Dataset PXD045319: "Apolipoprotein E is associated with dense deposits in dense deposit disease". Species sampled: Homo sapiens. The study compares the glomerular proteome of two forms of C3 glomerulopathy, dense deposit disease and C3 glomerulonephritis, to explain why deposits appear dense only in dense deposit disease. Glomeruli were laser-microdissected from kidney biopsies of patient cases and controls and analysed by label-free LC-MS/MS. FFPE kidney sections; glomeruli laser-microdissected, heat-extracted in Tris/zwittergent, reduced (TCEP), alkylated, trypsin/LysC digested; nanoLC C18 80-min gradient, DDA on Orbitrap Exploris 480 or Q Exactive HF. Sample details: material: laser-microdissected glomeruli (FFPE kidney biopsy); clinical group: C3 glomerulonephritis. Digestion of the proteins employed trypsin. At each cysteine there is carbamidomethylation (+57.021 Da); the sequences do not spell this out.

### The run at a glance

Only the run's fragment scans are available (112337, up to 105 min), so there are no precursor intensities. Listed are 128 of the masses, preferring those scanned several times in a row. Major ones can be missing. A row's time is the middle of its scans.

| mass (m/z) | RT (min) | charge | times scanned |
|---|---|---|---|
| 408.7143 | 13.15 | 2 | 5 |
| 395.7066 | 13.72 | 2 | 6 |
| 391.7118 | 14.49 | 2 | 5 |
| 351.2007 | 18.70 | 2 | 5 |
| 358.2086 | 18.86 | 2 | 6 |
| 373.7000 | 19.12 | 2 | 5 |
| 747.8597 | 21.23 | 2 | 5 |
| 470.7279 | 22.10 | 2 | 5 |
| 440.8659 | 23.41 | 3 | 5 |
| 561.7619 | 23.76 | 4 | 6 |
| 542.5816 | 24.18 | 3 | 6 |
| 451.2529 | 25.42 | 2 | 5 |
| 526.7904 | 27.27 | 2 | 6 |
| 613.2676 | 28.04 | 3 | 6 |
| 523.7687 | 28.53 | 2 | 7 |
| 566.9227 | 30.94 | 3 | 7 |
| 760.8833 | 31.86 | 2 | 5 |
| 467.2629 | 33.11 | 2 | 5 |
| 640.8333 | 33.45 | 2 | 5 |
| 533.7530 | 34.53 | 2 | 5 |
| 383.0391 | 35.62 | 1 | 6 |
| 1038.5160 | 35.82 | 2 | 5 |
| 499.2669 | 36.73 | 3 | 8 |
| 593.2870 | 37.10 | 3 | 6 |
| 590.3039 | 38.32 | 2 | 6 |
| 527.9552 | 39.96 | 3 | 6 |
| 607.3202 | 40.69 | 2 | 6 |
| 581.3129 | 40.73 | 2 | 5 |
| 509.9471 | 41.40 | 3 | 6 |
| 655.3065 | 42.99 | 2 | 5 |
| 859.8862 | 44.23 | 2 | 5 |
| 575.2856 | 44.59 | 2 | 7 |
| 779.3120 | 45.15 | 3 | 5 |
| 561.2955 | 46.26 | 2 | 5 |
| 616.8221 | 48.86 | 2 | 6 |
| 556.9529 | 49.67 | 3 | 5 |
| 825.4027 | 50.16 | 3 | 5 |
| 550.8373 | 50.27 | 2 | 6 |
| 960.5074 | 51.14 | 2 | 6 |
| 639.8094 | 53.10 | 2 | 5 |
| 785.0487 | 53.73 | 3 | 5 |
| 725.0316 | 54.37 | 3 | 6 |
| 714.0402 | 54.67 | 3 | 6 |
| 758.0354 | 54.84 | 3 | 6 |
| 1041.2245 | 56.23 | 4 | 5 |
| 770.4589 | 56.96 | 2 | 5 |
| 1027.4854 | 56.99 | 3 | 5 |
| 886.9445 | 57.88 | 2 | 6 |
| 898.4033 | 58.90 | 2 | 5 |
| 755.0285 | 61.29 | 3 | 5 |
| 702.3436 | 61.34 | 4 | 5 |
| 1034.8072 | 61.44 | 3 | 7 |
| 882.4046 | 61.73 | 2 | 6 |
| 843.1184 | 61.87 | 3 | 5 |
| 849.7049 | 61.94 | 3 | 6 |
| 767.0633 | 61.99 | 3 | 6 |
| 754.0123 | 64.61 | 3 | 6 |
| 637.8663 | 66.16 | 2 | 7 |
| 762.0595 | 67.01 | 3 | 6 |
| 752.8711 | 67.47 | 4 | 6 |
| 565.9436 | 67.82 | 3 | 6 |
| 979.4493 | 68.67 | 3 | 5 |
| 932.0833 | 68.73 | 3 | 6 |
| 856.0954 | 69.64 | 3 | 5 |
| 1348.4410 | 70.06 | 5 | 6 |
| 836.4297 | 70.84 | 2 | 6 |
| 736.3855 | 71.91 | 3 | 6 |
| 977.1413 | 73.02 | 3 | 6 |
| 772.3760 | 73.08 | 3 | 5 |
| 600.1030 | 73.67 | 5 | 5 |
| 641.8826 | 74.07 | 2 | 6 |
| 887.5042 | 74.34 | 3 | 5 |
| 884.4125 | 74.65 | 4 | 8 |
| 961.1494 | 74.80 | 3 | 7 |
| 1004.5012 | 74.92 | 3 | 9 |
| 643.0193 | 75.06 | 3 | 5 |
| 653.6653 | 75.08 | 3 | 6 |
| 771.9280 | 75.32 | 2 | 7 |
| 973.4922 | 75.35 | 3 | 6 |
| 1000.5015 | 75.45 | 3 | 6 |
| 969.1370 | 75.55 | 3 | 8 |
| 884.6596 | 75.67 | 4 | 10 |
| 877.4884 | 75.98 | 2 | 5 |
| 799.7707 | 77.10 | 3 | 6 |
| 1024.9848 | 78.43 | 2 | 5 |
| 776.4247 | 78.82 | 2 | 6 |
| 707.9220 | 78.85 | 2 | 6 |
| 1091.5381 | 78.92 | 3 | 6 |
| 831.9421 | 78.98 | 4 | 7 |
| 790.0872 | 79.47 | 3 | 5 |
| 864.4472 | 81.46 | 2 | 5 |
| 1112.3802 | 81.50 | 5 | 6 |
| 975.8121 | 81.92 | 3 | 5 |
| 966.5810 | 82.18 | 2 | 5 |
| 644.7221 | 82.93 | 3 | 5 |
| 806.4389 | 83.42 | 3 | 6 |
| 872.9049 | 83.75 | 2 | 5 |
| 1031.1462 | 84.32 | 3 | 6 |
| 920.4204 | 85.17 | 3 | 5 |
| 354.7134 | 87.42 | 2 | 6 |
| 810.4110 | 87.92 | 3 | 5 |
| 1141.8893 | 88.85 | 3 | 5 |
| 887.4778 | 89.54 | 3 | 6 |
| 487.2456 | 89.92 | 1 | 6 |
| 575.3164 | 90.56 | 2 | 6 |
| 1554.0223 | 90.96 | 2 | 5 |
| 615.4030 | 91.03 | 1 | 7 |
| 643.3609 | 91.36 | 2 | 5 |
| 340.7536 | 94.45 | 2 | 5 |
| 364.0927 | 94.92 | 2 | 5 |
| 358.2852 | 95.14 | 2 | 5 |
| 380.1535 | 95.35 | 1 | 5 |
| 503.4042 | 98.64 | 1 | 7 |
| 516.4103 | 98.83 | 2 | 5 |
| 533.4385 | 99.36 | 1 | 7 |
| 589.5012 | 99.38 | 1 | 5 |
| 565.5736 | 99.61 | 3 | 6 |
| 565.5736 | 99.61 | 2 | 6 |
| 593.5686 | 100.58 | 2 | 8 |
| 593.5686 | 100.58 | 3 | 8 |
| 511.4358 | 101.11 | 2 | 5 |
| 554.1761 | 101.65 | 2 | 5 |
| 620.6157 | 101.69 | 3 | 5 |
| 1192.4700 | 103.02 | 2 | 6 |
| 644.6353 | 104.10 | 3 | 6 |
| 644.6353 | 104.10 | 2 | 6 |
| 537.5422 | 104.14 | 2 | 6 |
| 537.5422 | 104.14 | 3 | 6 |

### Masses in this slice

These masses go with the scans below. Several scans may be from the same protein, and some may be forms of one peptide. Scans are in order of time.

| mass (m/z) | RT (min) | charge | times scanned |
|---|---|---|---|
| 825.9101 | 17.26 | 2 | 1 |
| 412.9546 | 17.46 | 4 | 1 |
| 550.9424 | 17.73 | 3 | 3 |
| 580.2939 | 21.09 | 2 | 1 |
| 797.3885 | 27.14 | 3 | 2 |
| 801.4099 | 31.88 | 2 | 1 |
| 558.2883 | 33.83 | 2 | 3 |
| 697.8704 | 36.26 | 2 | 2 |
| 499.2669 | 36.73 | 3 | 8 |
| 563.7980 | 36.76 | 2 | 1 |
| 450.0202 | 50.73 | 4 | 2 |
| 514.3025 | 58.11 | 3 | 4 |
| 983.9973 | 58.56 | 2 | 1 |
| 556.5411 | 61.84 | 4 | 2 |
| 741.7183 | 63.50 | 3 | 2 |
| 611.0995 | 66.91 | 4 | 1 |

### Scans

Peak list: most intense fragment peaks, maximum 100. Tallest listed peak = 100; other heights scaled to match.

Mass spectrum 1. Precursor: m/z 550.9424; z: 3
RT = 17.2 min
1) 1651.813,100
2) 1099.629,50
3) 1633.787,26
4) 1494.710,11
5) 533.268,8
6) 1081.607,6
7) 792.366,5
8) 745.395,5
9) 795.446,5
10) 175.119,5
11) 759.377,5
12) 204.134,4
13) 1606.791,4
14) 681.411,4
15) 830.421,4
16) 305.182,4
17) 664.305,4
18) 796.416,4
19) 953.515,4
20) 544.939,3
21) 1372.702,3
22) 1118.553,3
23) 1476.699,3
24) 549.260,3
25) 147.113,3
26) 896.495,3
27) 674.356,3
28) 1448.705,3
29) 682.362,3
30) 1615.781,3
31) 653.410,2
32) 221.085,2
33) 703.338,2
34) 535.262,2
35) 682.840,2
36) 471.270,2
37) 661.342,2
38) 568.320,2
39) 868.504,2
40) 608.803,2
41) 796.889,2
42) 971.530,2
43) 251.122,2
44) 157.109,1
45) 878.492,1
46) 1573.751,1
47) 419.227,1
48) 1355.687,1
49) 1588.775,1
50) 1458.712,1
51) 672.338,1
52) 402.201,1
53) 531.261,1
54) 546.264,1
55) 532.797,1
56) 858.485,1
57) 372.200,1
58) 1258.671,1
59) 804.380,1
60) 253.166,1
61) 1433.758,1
Peak annotations:
y1-H2O	157.109
y1	175.119
y5	533.268
precursor-H2O^3+	544.939
b5	549.260
y13^2+	608.803
y6-NH3	672.338
b7	703.338
y7-NH3	759.377
b8	804.380
b11	1118.553
a15	1448.705
b15	1476.699
y15	1494.710
Peptide matches:
1. RMFGGPGTASRPSSSR | strong, 90%
Further peaks fit a co-eluting peptide: LRGGSPLNTGK, 2+, precursor 550.31. Ions: y1 147.113, y2 204.134, y3 305.182, y4 419.227, b5 471.270, b6 568.320, b8 795.446, b9 896.495, b10 953.515

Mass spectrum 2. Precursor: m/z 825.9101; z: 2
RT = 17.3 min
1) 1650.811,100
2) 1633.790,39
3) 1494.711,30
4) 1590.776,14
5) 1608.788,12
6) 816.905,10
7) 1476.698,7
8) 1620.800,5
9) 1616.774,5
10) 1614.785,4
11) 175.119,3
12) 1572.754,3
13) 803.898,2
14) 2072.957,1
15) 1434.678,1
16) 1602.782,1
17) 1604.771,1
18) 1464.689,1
Same neutral mass as scan 1, in a different charge state and at about the same time. Recurring here: that scan's b15, y1 and y15.
Peak annotations:
y1	175.119
precursor-H2O^2+	816.905
b15	1476.698
y15	1494.711
precursor	1650.811
Peptide matches:
1. RMFGGPGTASRPSSSR | weak, 60%
2. something unlisted | weak, 40%

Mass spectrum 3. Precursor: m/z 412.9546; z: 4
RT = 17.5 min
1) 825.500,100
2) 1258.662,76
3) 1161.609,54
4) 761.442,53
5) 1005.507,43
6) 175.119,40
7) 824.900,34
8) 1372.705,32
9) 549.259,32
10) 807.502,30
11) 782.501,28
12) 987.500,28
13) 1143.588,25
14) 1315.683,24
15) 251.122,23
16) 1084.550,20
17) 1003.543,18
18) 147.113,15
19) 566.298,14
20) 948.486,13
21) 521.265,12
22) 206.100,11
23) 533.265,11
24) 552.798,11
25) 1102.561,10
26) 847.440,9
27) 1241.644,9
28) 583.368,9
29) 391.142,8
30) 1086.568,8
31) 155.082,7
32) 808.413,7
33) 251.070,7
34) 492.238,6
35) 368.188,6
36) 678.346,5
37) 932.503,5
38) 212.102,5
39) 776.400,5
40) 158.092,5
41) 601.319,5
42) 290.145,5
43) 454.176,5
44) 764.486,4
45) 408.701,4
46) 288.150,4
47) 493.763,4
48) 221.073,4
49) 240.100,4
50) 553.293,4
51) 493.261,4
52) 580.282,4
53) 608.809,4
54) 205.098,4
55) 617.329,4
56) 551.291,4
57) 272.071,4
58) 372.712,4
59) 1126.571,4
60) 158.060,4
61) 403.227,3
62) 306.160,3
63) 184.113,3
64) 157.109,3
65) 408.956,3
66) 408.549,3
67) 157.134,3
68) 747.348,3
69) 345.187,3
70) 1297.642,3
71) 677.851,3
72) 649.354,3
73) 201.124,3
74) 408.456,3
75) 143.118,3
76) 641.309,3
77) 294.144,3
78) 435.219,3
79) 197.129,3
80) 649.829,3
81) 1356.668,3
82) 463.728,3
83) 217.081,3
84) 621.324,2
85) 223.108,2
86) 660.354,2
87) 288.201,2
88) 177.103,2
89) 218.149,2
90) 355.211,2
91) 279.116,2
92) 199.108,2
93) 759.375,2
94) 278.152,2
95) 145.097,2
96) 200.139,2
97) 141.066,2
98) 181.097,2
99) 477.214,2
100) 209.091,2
Peak annotations: none made
Peptide matches: no confident match

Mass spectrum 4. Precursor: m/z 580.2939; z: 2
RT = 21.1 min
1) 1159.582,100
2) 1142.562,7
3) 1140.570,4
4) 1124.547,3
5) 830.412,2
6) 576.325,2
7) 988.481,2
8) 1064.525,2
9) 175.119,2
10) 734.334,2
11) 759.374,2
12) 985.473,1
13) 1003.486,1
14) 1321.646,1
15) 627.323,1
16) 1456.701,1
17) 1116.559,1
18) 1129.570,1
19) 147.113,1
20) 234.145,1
Compared with scan 1, this peptide measures about 491.23 Da lighter. Shared peaks include scan 1's y1. Moved by the same mass: scan 1's b11 to 627.323 (b7 here), b15 to 985.473 (b11 here).
Peak annotations:
y1	175.119
b7	627.323
y7-NH3	759.374
y8-NH3	830.412
b11	985.473
y10-NH3	988.481
precursor	1159.582
Peptide matches:
1. GPGTASRPSSSR | weak, 60%
2. something unlisted | weak, 40%

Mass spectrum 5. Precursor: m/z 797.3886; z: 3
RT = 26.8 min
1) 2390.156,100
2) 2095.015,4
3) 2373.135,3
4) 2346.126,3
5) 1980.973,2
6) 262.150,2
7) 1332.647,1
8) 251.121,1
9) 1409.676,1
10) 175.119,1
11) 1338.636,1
Peak annotations:
y1	175.119
a2	251.121
y19-NH3	1980.973
y21-NH3	2095.015
precursor	2390.156
Peptide matches:
1. MFGGPGTASRPSSSRSYVTTSTR | weak, 60%
2. something unlisted | weak, 40%

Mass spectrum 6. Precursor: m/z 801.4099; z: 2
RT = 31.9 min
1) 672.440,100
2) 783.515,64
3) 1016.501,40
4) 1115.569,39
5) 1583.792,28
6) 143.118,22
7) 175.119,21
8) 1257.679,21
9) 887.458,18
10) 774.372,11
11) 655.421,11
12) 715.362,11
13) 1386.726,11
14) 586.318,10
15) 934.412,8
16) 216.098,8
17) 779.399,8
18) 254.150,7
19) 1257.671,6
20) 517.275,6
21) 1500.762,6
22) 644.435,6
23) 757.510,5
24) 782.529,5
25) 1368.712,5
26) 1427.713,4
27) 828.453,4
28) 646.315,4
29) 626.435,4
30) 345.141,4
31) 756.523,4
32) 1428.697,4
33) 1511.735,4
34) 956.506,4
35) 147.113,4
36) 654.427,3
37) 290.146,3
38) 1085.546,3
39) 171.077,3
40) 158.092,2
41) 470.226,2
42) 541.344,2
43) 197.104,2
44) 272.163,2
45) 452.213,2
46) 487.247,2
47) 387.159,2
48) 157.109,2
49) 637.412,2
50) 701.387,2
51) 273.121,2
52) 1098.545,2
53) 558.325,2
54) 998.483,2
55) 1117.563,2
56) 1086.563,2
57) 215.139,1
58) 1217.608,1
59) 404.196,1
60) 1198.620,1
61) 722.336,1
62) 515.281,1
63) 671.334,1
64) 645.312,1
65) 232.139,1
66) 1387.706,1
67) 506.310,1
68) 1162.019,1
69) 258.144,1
Peak annotations:
y1-H2O	157.109
y1-NH3	158.092
y1	175.119
b2	216.098
int(EK[Methyl]-H2O)	254.150
int(EK[Methyl])	272.163
y2-NH3	273.121
y2	290.146
b3	345.141
y3-NH3	387.159
b4-NH3	470.226
b4	487.247
y4	517.275
a5	558.325
b5	586.318
y5	646.315
b6	715.362
y6	774.372
b7	828.453
y7	887.458
b8	956.506
y8-H2O	998.483
y8	1016.501
b9	1085.546
y9-NH3	1098.545
y9	1115.569
b10	1198.620
y10	1257.679
y11-H2O	1368.712
y11	1386.726
b12	1427.713
y12	1500.762
Peptide matches:
1. TNEK[Methyl]VELQELNDR | strong, 90%

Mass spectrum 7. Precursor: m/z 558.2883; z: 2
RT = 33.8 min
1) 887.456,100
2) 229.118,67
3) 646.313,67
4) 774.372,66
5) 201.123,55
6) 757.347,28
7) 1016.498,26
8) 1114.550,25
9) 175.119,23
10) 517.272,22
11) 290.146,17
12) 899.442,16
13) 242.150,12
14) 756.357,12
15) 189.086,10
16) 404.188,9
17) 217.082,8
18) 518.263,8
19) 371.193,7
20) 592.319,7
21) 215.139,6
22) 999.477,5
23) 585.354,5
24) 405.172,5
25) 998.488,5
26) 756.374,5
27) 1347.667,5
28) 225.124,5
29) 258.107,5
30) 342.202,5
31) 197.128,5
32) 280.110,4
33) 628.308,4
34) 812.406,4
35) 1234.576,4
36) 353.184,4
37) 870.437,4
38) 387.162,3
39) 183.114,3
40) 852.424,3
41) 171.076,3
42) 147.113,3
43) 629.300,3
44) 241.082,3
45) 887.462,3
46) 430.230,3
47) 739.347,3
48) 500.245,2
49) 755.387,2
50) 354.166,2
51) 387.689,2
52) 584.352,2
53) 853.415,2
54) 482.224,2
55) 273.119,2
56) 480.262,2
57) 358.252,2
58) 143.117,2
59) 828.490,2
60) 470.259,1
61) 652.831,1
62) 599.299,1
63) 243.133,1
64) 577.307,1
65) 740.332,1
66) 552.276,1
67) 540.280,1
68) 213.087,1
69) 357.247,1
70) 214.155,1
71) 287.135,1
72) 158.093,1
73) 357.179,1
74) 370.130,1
Compared with scan 6, this peptide measures about 486.24 Da lighter. Shared peaks include that scan's y1, y2, y4, y5, y6, y7 and y8. Shifted by that mass: that scan's b6 to 229.118 (b2 here), b7 to 342.202 (b3 here), b8 to 470.259 (b4 here), b9 to 599.299 (b5 here).
Peak annotations:
y1-NH3	158.093
y1	175.119
a2	201.123
int(LQ-CO)	214.155
int(EL-CO)	215.139
int(EL-H2O)	225.124
b2	229.118
int(LQ)	242.150
int(EL)	243.133
int(QE)	258.107
y2-NH3	273.119
y2	290.146
b3	342.202
int(ELQ)	371.193
y3-NH3	387.162
y6^2+	387.689
y3	404.188
b4	470.259
y4-NH3	500.245
y4	517.272
b5	599.299
y5-H2O	628.308
y5	646.313
y6-H2O	756.357
y6-NH3	757.347
y6	774.372
y7-NH3	870.437
y7	887.456
y8-H2O	998.488
y8-NH3	999.477
y8	1016.498
Peptide matches:
1. VELQELNDR | very strong, 99%

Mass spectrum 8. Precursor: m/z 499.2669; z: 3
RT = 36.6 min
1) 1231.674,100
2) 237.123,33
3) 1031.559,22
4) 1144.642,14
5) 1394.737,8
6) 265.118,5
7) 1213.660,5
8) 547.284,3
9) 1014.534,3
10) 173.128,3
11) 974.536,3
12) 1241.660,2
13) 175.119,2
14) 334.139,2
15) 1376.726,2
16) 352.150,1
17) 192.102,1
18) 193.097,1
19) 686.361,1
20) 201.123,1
Peak annotations:
int(SL-CO)	173.128
y1	175.119
int(SL)	201.123
a2	237.123
b2	265.118
b3-H2O	334.139
b3	352.150
y5	547.284
y6-NH3	686.361
y9	974.536
y10-NH3	1014.534
y10	1031.559
y11	1144.642
y12-H2O	1213.660
y12	1231.674
y13-H2O	1376.726
y13	1394.737
Peptide matches:
1. TYSLGSALRPSTSR | very strong, 99%

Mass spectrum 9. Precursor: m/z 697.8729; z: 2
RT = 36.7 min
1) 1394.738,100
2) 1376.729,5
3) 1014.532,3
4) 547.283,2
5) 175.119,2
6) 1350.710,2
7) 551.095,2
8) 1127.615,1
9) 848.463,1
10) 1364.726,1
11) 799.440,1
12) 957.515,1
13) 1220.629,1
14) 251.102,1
Compared with scan 8, this peptide measures about 101.05 Da lighter. Shared peaks include that scan's y1 and y5. Shifted by that mass: scan 8's b3 to 251.102 (b2 here).
Peak annotations:
y1	175.119
b2	251.102
y5	547.283
y7-NH3	799.440
b8	848.463
y9-NH3	957.515
b10-H2O	1014.532
y11-NH3	1127.615
b12	1220.629
precursor	1394.738
Peptide matches:
1. YSLGSALRPSTSR | strong, 90%

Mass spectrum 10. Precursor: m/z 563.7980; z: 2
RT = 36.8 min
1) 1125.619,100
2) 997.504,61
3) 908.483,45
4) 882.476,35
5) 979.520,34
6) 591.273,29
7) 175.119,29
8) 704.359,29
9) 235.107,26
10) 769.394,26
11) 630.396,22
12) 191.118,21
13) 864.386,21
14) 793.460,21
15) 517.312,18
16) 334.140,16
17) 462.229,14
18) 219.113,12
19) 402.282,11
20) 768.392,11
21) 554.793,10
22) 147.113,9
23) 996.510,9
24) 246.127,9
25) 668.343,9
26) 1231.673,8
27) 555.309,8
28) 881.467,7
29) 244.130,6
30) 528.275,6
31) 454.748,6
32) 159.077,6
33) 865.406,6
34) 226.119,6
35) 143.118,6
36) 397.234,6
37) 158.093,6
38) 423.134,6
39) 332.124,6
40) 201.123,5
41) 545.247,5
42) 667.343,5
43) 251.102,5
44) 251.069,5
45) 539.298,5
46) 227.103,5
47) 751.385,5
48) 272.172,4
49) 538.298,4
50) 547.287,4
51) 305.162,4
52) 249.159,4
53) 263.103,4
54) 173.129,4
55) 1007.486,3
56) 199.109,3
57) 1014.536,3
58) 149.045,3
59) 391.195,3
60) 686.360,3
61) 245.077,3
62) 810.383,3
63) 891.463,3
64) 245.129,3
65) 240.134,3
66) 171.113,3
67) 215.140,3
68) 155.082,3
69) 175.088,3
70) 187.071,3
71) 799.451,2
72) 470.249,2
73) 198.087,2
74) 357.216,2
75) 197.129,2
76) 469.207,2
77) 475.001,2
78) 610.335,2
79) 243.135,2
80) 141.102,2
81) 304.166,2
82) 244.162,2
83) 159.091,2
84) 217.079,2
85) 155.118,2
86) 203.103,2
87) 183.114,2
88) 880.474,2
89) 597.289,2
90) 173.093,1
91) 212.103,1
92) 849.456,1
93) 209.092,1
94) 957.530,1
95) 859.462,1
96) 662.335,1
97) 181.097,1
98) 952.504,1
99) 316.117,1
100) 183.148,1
Peak annotations:
y1-NH3	158.093
y1	175.119
a2	191.118
b2	219.113
b3	334.140
int(IDK)	357.216
y6^2+	397.234
y3	402.282
y7^2+	454.748
y4	517.312
precursor-H2O^2+	554.793
y5	630.396
y6	793.460
y7-NH3	891.463
y7	908.483
y8	979.520
Peptide matches:
1. FAN[Deamidated]YIDKVR | very strong, 99%

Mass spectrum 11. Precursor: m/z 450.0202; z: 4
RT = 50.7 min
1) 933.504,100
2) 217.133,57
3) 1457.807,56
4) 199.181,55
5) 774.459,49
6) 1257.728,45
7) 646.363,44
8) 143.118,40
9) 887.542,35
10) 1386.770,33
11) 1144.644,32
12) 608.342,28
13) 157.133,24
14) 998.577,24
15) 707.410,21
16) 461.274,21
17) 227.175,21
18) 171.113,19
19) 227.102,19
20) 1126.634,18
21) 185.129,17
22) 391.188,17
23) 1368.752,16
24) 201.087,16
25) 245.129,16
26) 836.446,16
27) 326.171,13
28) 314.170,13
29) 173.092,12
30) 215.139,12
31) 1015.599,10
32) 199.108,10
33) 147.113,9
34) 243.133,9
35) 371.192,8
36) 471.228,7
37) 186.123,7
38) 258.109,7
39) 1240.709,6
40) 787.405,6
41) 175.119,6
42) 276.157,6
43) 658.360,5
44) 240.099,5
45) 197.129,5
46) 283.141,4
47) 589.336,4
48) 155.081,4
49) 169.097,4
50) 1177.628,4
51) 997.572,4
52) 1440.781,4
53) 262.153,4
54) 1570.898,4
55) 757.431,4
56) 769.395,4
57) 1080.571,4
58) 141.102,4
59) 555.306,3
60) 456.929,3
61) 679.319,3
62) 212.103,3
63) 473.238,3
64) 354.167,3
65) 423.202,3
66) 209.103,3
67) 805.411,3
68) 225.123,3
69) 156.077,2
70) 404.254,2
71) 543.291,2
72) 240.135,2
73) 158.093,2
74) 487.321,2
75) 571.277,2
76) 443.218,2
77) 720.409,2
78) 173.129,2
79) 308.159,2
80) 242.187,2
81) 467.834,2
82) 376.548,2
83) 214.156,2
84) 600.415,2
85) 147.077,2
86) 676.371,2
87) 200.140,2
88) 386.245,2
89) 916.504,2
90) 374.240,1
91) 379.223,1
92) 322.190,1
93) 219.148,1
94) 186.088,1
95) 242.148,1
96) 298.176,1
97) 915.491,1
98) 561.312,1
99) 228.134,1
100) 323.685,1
Peak annotations:
int(LA-CO)	157.133
y1-NH3	158.093
int(AE-CO)	173.092
y1	175.119
int(LA)	185.129
int(GQ)	186.088
int(KG)	186.123
a2	199.181
int(GK[Methyl])	200.140
int(AE)	201.087
int(QL-CO)	214.156
int(EL-CO)	215.139
int(EL-H2O)	225.123
b2	227.175
int(EQ-H2O)	240.099
int(QL)	242.148
int(LK)	242.187
int(EL)	243.133
int(EQ)	258.109
y2	262.153
int(LAE)	314.170
y6^2+	323.685
int(LEQ)	371.192
y7-NH3^2+	379.223
y5	589.336
y6	646.363
y13-H2O^2+	720.409
y7-NH3	757.431
y7	774.459
y8	887.542
y9-NH3	998.577
y9	1015.599
y10-H2O	1126.634
y10	1144.644
y11-NH3	1240.709
y11	1257.728
y12-H2O	1368.752
y12	1386.770
y13-NH3	1440.781
y13	1457.807
y14	1570.898
Peptide matches:
1. ILLAELEQLKGQGK[Methyl]SR | strong, 90%

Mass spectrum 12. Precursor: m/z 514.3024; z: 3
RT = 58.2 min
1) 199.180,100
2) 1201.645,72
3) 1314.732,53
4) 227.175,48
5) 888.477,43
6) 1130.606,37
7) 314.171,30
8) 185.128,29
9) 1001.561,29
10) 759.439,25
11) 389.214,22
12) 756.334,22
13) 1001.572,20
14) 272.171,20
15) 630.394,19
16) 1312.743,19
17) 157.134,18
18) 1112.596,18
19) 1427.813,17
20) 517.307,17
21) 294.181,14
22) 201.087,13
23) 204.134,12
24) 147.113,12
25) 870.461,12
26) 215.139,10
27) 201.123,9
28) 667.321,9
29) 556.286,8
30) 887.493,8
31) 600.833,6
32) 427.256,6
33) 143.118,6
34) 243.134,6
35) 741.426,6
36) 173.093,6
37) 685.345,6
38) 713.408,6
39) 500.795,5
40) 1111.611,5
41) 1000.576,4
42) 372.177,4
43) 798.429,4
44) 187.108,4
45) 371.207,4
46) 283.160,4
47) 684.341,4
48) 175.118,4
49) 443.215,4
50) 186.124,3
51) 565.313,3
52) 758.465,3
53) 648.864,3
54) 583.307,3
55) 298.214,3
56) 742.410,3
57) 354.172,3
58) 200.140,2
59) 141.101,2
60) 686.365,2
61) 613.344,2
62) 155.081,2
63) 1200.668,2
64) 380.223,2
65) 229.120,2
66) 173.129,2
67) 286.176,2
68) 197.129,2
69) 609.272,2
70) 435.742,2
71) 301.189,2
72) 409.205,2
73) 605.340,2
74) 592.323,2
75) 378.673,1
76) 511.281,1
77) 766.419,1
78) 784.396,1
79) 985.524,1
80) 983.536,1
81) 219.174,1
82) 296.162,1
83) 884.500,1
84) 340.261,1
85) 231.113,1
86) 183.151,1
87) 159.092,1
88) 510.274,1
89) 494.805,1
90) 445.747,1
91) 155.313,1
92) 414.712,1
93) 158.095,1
Relative to scan 11, this peptide measures about 256.17 Da lighter. Recurring here: scan 11's b2. Shifted by that mass: scan 11's y9 to 759.439 (y7 here), y10 to 888.477 (y8 here), y11 to 1001.561 (y9 here), y12 to 1130.606 (y10 here), y13 to 1201.645 (y11 here).
Peak annotations:
y1	147.113
int(LA-CO)	157.134
int(AE-CO)	173.093
int(LA)	185.128
y2-H2O	186.124
y2-NH3	187.108
a2	199.180
int(AE)	201.087
y2	204.134
int(EL-CO)	215.139
b2	227.175
int(EL)	243.134
int(LAE-H2O)	296.162
int(LLA)	298.214
int(LAE)	314.171
b3	340.261
y4-H2O	371.207
int(ELE)	372.177
y7^2+	380.223
y4	389.214
int(LLAE)	427.256
y8-H2O^2+	435.742
int(AELE)	443.215
y5	517.307
y11-H2O^2+	592.323
y6	630.394
y12-H2O^2+	648.864
y7-NH3	742.410
y7	759.439
y8-H2O	870.461
y8	888.477
y9	1001.561
y10-H2O	1112.596
y10	1130.606
y11	1201.645
y12	1314.732
y13	1427.813
Peptide matches:
1. ILLAELEQ[Deamidated]LKGQGK | very strong, 99%

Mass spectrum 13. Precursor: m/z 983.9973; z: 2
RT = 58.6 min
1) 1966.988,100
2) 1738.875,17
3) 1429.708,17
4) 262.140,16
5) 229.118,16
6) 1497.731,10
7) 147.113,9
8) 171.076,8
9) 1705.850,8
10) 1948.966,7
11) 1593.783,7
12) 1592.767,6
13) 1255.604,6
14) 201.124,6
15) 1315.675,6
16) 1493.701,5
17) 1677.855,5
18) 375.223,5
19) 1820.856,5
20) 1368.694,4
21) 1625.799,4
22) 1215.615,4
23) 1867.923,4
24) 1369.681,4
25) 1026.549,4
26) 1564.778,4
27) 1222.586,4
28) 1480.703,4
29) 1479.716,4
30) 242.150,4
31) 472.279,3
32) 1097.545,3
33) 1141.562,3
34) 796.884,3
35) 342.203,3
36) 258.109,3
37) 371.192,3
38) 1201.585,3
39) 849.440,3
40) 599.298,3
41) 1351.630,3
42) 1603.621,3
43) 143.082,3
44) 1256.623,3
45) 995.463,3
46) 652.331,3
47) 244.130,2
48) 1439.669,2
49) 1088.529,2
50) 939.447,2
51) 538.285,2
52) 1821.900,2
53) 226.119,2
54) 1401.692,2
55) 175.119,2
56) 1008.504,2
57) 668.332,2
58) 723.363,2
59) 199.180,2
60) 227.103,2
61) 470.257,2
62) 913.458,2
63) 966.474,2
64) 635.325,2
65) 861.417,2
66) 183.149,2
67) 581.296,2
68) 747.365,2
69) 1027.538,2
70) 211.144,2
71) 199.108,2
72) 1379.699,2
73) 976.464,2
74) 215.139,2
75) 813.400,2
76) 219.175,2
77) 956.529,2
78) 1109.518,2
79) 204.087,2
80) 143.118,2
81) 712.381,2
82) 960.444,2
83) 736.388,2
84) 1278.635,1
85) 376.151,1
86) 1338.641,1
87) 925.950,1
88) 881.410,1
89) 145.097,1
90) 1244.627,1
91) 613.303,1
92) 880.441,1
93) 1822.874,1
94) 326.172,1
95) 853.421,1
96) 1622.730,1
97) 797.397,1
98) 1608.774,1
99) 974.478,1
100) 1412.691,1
Against scan 7, the neutral mass is about 851.42 Da heavier. The peaks in common include that scan's b2, b3, b4 and b5. Shifted by that mass: that scan's y1 to 1026.549 (y8 here), y2 to 1141.562 (y9 here), y3 to 1255.604 (y10 here), y4 to 1368.694 (y11 here), y5 to 1497.731 (y12 here).
Peak annotations:
y1	147.113
a2	201.124
b2	229.118
int(LQ)	242.150
y2-H2O	244.130
int(QE)	258.109
y2	262.140
b3	342.203
int(ELQ)	371.192
y3	375.223
b4	470.257
y4	538.285
b5-H2O	581.296
b5	599.298
y5	652.331
b6	712.381
y6	723.363
b13^2+	796.884
y13^2+	813.400
b14^2+	853.421
y14-NH3^2+	861.417
y15-NH3^2+	925.950
y8	1026.549
b9	1097.545
y9	1141.562
b10	1244.627
y10	1255.604
b11	1315.675
y11	1368.694
b12-NH3	1412.691
b12	1429.708
y12-H2O	1479.716
y12-NH3	1480.703
y12	1497.731
a13	1564.778
b13	1592.767
b13 iso1	1593.783
y13-NH3	1608.774
y13	1625.799
a14	1677.855
b14	1705.850
y14	1738.875
b15	1820.856
y15	1867.923
precursor	1966.988
Peptide matches:
1. VELQELNDRFANYIDK | very strong, 99%

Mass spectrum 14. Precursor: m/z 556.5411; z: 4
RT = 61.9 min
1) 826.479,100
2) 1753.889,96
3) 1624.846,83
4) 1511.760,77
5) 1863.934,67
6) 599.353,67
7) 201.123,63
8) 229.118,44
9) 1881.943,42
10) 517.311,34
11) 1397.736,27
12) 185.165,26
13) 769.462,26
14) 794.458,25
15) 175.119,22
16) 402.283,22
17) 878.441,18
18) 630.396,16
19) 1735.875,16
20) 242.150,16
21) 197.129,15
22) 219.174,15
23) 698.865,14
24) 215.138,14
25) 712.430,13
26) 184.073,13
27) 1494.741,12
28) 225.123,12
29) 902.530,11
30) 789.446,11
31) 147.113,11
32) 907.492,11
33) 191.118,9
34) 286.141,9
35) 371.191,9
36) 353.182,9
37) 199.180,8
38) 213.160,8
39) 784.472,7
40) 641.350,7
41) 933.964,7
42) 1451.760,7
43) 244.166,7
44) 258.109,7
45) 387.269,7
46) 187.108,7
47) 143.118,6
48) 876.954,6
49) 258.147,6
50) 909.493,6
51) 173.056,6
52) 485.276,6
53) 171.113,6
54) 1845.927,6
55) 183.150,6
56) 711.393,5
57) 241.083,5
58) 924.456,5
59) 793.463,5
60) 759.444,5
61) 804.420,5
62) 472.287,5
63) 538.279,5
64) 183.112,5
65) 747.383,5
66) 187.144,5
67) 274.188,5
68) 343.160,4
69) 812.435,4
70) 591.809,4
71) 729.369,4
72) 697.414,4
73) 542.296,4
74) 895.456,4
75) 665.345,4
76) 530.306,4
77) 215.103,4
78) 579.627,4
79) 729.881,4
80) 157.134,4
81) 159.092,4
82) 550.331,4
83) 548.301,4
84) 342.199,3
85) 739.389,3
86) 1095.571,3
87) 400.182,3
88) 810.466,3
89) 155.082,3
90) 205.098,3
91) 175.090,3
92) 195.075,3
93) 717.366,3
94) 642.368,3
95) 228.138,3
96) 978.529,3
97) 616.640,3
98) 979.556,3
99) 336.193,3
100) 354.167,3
Compared with scan 10, this peptide measures about 1096.55 Da heavier. Recurring here: that scan's y1, y3, y4, y5 and y6.
Peak annotations:
y1	175.119
a2	201.123
b2	229.118
int(LQ)	242.150
int(QE)	258.109
y2	274.188
b3	342.199
int(ELQ-H2O)	353.182
int(ELQ)	371.191
y3	402.283
y4	517.311
y5	630.396
y10^2+	641.350
y11^2+	698.865
y12-H2O^2+	747.383
y6	793.463
y13-NH3^2+	804.420
y7	907.492
y8	978.529
y12-NH3	1494.741
y12	1511.760
y13	1624.846
y14-H2O	1735.875
y14	1753.889
y15-H2O	1863.934
y15	1881.943
Peptide matches:
1. VELQELN[Deamidated]DRFANYIDKVR | moderate, 75%
2. VELQ[Deamidated]ELNDRFANYIDKVR | very weak, 20%
The peaks do not settle the modification site.

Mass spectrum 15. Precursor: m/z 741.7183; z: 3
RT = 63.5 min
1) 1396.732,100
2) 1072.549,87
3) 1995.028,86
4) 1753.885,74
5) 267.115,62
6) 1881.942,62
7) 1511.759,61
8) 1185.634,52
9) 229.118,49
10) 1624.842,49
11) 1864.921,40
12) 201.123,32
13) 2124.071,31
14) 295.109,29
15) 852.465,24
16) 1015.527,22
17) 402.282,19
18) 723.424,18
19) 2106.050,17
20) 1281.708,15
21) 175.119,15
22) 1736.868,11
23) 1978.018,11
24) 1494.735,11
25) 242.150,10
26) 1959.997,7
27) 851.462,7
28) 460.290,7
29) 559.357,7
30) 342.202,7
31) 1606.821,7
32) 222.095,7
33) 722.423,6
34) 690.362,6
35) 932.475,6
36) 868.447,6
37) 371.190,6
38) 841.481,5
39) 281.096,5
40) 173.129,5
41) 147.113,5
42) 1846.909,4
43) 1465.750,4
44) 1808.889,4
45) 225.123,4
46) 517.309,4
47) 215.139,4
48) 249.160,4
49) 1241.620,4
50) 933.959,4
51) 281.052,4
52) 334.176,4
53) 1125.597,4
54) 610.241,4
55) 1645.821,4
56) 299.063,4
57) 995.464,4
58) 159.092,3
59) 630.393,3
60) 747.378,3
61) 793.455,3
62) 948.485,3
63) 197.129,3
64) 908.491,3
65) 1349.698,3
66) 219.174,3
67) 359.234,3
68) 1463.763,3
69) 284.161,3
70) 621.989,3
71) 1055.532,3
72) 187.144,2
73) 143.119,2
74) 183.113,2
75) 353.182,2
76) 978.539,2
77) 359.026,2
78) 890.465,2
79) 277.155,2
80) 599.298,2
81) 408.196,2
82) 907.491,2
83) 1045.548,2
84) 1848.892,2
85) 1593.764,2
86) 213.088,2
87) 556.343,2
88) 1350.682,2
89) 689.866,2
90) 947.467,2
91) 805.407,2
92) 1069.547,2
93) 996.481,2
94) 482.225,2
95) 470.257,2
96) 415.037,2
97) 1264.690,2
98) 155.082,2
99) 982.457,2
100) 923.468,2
Against scan 10, the neutral mass is about 1096.55 Da heavier. Recurring here: that scan's y1, y3, y4, y5 and y6.
Peak annotations:
y1	175.119
a2	201.123
b2	229.118
int(LQ)	242.150
int(YI-CO)	249.160
int(YI)	277.155
b3	342.202
int(ELQ-H2O)	353.182
int(ELQ)	371.190
y3	402.282
b4	470.257
y4	517.309
b5	599.298
y5	630.393
y11-H2O^2+	689.866
y11-NH3^2+	690.362
y12-H2O^2+	747.378
y6	793.455
y14-H2O^2+	868.447
y7-NH3	890.465
y7	907.491
y15-H2O^2+	932.475
y8	978.539
y9	1125.597
y10-NH3	1264.690
y10	1281.708
y11	1396.732
y12-NH3	1494.735
y12	1511.759
b13	1593.764
y13-H2O	1606.821
y13	1624.842
y14-NH3	1736.868
y14	1753.885
y15-NH3	1864.921
y15	1881.942
y16-NH3	1978.018
y16	1995.028
y17-H2O	2106.050
y17	2124.071
Peptide matches:
1. VELQELN[Deamidated]DRFANYIDKVR | very strong, 98%

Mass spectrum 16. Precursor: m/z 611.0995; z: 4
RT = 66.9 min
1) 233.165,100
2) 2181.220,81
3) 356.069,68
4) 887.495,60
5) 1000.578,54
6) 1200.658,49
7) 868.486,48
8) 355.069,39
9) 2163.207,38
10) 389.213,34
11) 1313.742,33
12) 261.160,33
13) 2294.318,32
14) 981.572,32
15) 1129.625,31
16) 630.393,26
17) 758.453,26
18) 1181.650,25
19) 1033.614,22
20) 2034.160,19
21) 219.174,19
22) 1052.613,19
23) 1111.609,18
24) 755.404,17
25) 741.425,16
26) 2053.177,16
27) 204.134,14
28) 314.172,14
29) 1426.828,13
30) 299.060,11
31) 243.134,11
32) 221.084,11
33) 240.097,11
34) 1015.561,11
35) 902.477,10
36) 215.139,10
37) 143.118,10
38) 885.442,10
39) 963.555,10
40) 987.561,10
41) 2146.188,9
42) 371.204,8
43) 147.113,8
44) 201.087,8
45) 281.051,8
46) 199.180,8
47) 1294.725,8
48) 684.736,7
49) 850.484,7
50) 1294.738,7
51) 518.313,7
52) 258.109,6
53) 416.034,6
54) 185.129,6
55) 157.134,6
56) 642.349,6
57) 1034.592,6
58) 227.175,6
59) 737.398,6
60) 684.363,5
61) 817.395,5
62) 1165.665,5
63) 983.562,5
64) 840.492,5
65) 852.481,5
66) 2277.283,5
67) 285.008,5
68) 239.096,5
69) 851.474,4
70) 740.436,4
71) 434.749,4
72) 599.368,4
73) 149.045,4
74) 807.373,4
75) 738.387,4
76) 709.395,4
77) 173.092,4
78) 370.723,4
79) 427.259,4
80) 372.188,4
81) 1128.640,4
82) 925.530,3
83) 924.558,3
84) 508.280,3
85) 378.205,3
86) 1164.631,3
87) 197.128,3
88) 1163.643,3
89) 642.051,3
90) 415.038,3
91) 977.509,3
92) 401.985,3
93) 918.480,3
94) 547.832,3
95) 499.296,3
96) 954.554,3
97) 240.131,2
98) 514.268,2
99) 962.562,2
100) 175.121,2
Against scan 12, this peptide measures about 900.48 Da heavier. Shared peaks include scan 12's y1, y2, y4 and y6.
Peak annotations:
y1	147.113
int(LA-CO)	157.134
int(AE-CO)	173.092
int(LA)	185.129
int(IL-CO)	199.180
int(AE)	201.087
y2	204.134
int(LE-CO)	215.139
int(IL)	227.175
a2	233.165
int(EQ-H2O)	240.097
int(LE)	243.134
int(EQ)	258.109
b2	261.160
int(LAE)	314.172
y4-H2O	371.204
b3-H2O	372.188
y4	389.213
b8^2+	508.280
y6	630.393
y17^3+	642.051
y18^3+	684.736
y7-NH3	741.425
y7	758.453
b7-NH3	885.442
y8	887.495
b7	902.477
y17^2+	962.562
a8	987.561
y9	1000.578
b8	1015.561
b9-NH3	1111.609
b9	1128.640
y10	1129.625
y11	1200.658
y12	1313.742
y13	1426.828
y18-H2O	2034.160
b17	2053.177
y19-H2O	2163.207
y19	2181.220
y20	2294.318
Peptide matches:
1. FLEQQNK[Methyl]ILLAELEQLKGQGK | weak, 60%
2. FLE[Methyl]QQNKILLAELEQLKGQGK | very weak, 25%
3. something unlisted | very weak, 15%
The peaks do not settle the modification site.

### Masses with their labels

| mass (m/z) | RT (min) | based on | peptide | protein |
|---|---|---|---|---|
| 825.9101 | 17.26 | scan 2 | RMFGGPGTASRPSSSR (uncertain) | VIM, if the peptide is right |
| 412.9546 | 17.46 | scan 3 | unlabelled | - |
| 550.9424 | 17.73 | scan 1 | RMFGGPGTASRPSSSR | VIM |
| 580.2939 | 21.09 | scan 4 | GPGTASRPSSSR (uncertain) | VIM, if the peptide is right |
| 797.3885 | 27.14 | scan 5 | MFGGPGTASRPSSSRSYVTTSTR (uncertain) | VIM, if the peptide is right |
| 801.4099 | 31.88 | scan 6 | TNEK[Methyl]VELQELNDR | VIM (or a close relative) |
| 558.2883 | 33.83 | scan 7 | VELQELNDR | VIM (or a close relative) |
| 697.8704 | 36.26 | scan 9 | YSLGSALRPSTSR | VIM |
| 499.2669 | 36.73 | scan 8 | TYSLGSALRPSTSR | VIM |
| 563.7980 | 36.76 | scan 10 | FAN[Deamidated]YIDKVR | VIM |
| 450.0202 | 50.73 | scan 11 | ILLAELEQLKGQGK[Methyl]SR | VIM |
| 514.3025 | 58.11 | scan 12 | ILLAELEQ[Deamidated]LKGQGK | VIM |
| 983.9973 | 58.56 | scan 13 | VELQELNDRFANYIDK | VIM |
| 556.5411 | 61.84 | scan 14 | VELQELN[Deamidated]DRFANYIDKVR (site uncertain) | VIM |
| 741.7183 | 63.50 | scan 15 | VELQELN[Deamidated]DRFANYIDKVR | VIM |
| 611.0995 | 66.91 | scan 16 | FLEQQNK[Methyl]ILLAELEQLKGQGK (site uncertain) | VIM |

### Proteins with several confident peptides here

- Scans 1, 6, 7, 8, 9, 10, 11, 12, 13, 14, 15 and 16: 11 peptides of Vimentin (VIM, P08670). These scans cover residues 13-28, 37-50 and 101-145 of its 466 residues. 2 of the peptides could also come from a close relative. Scans 2, 4 and 5 may belong here too.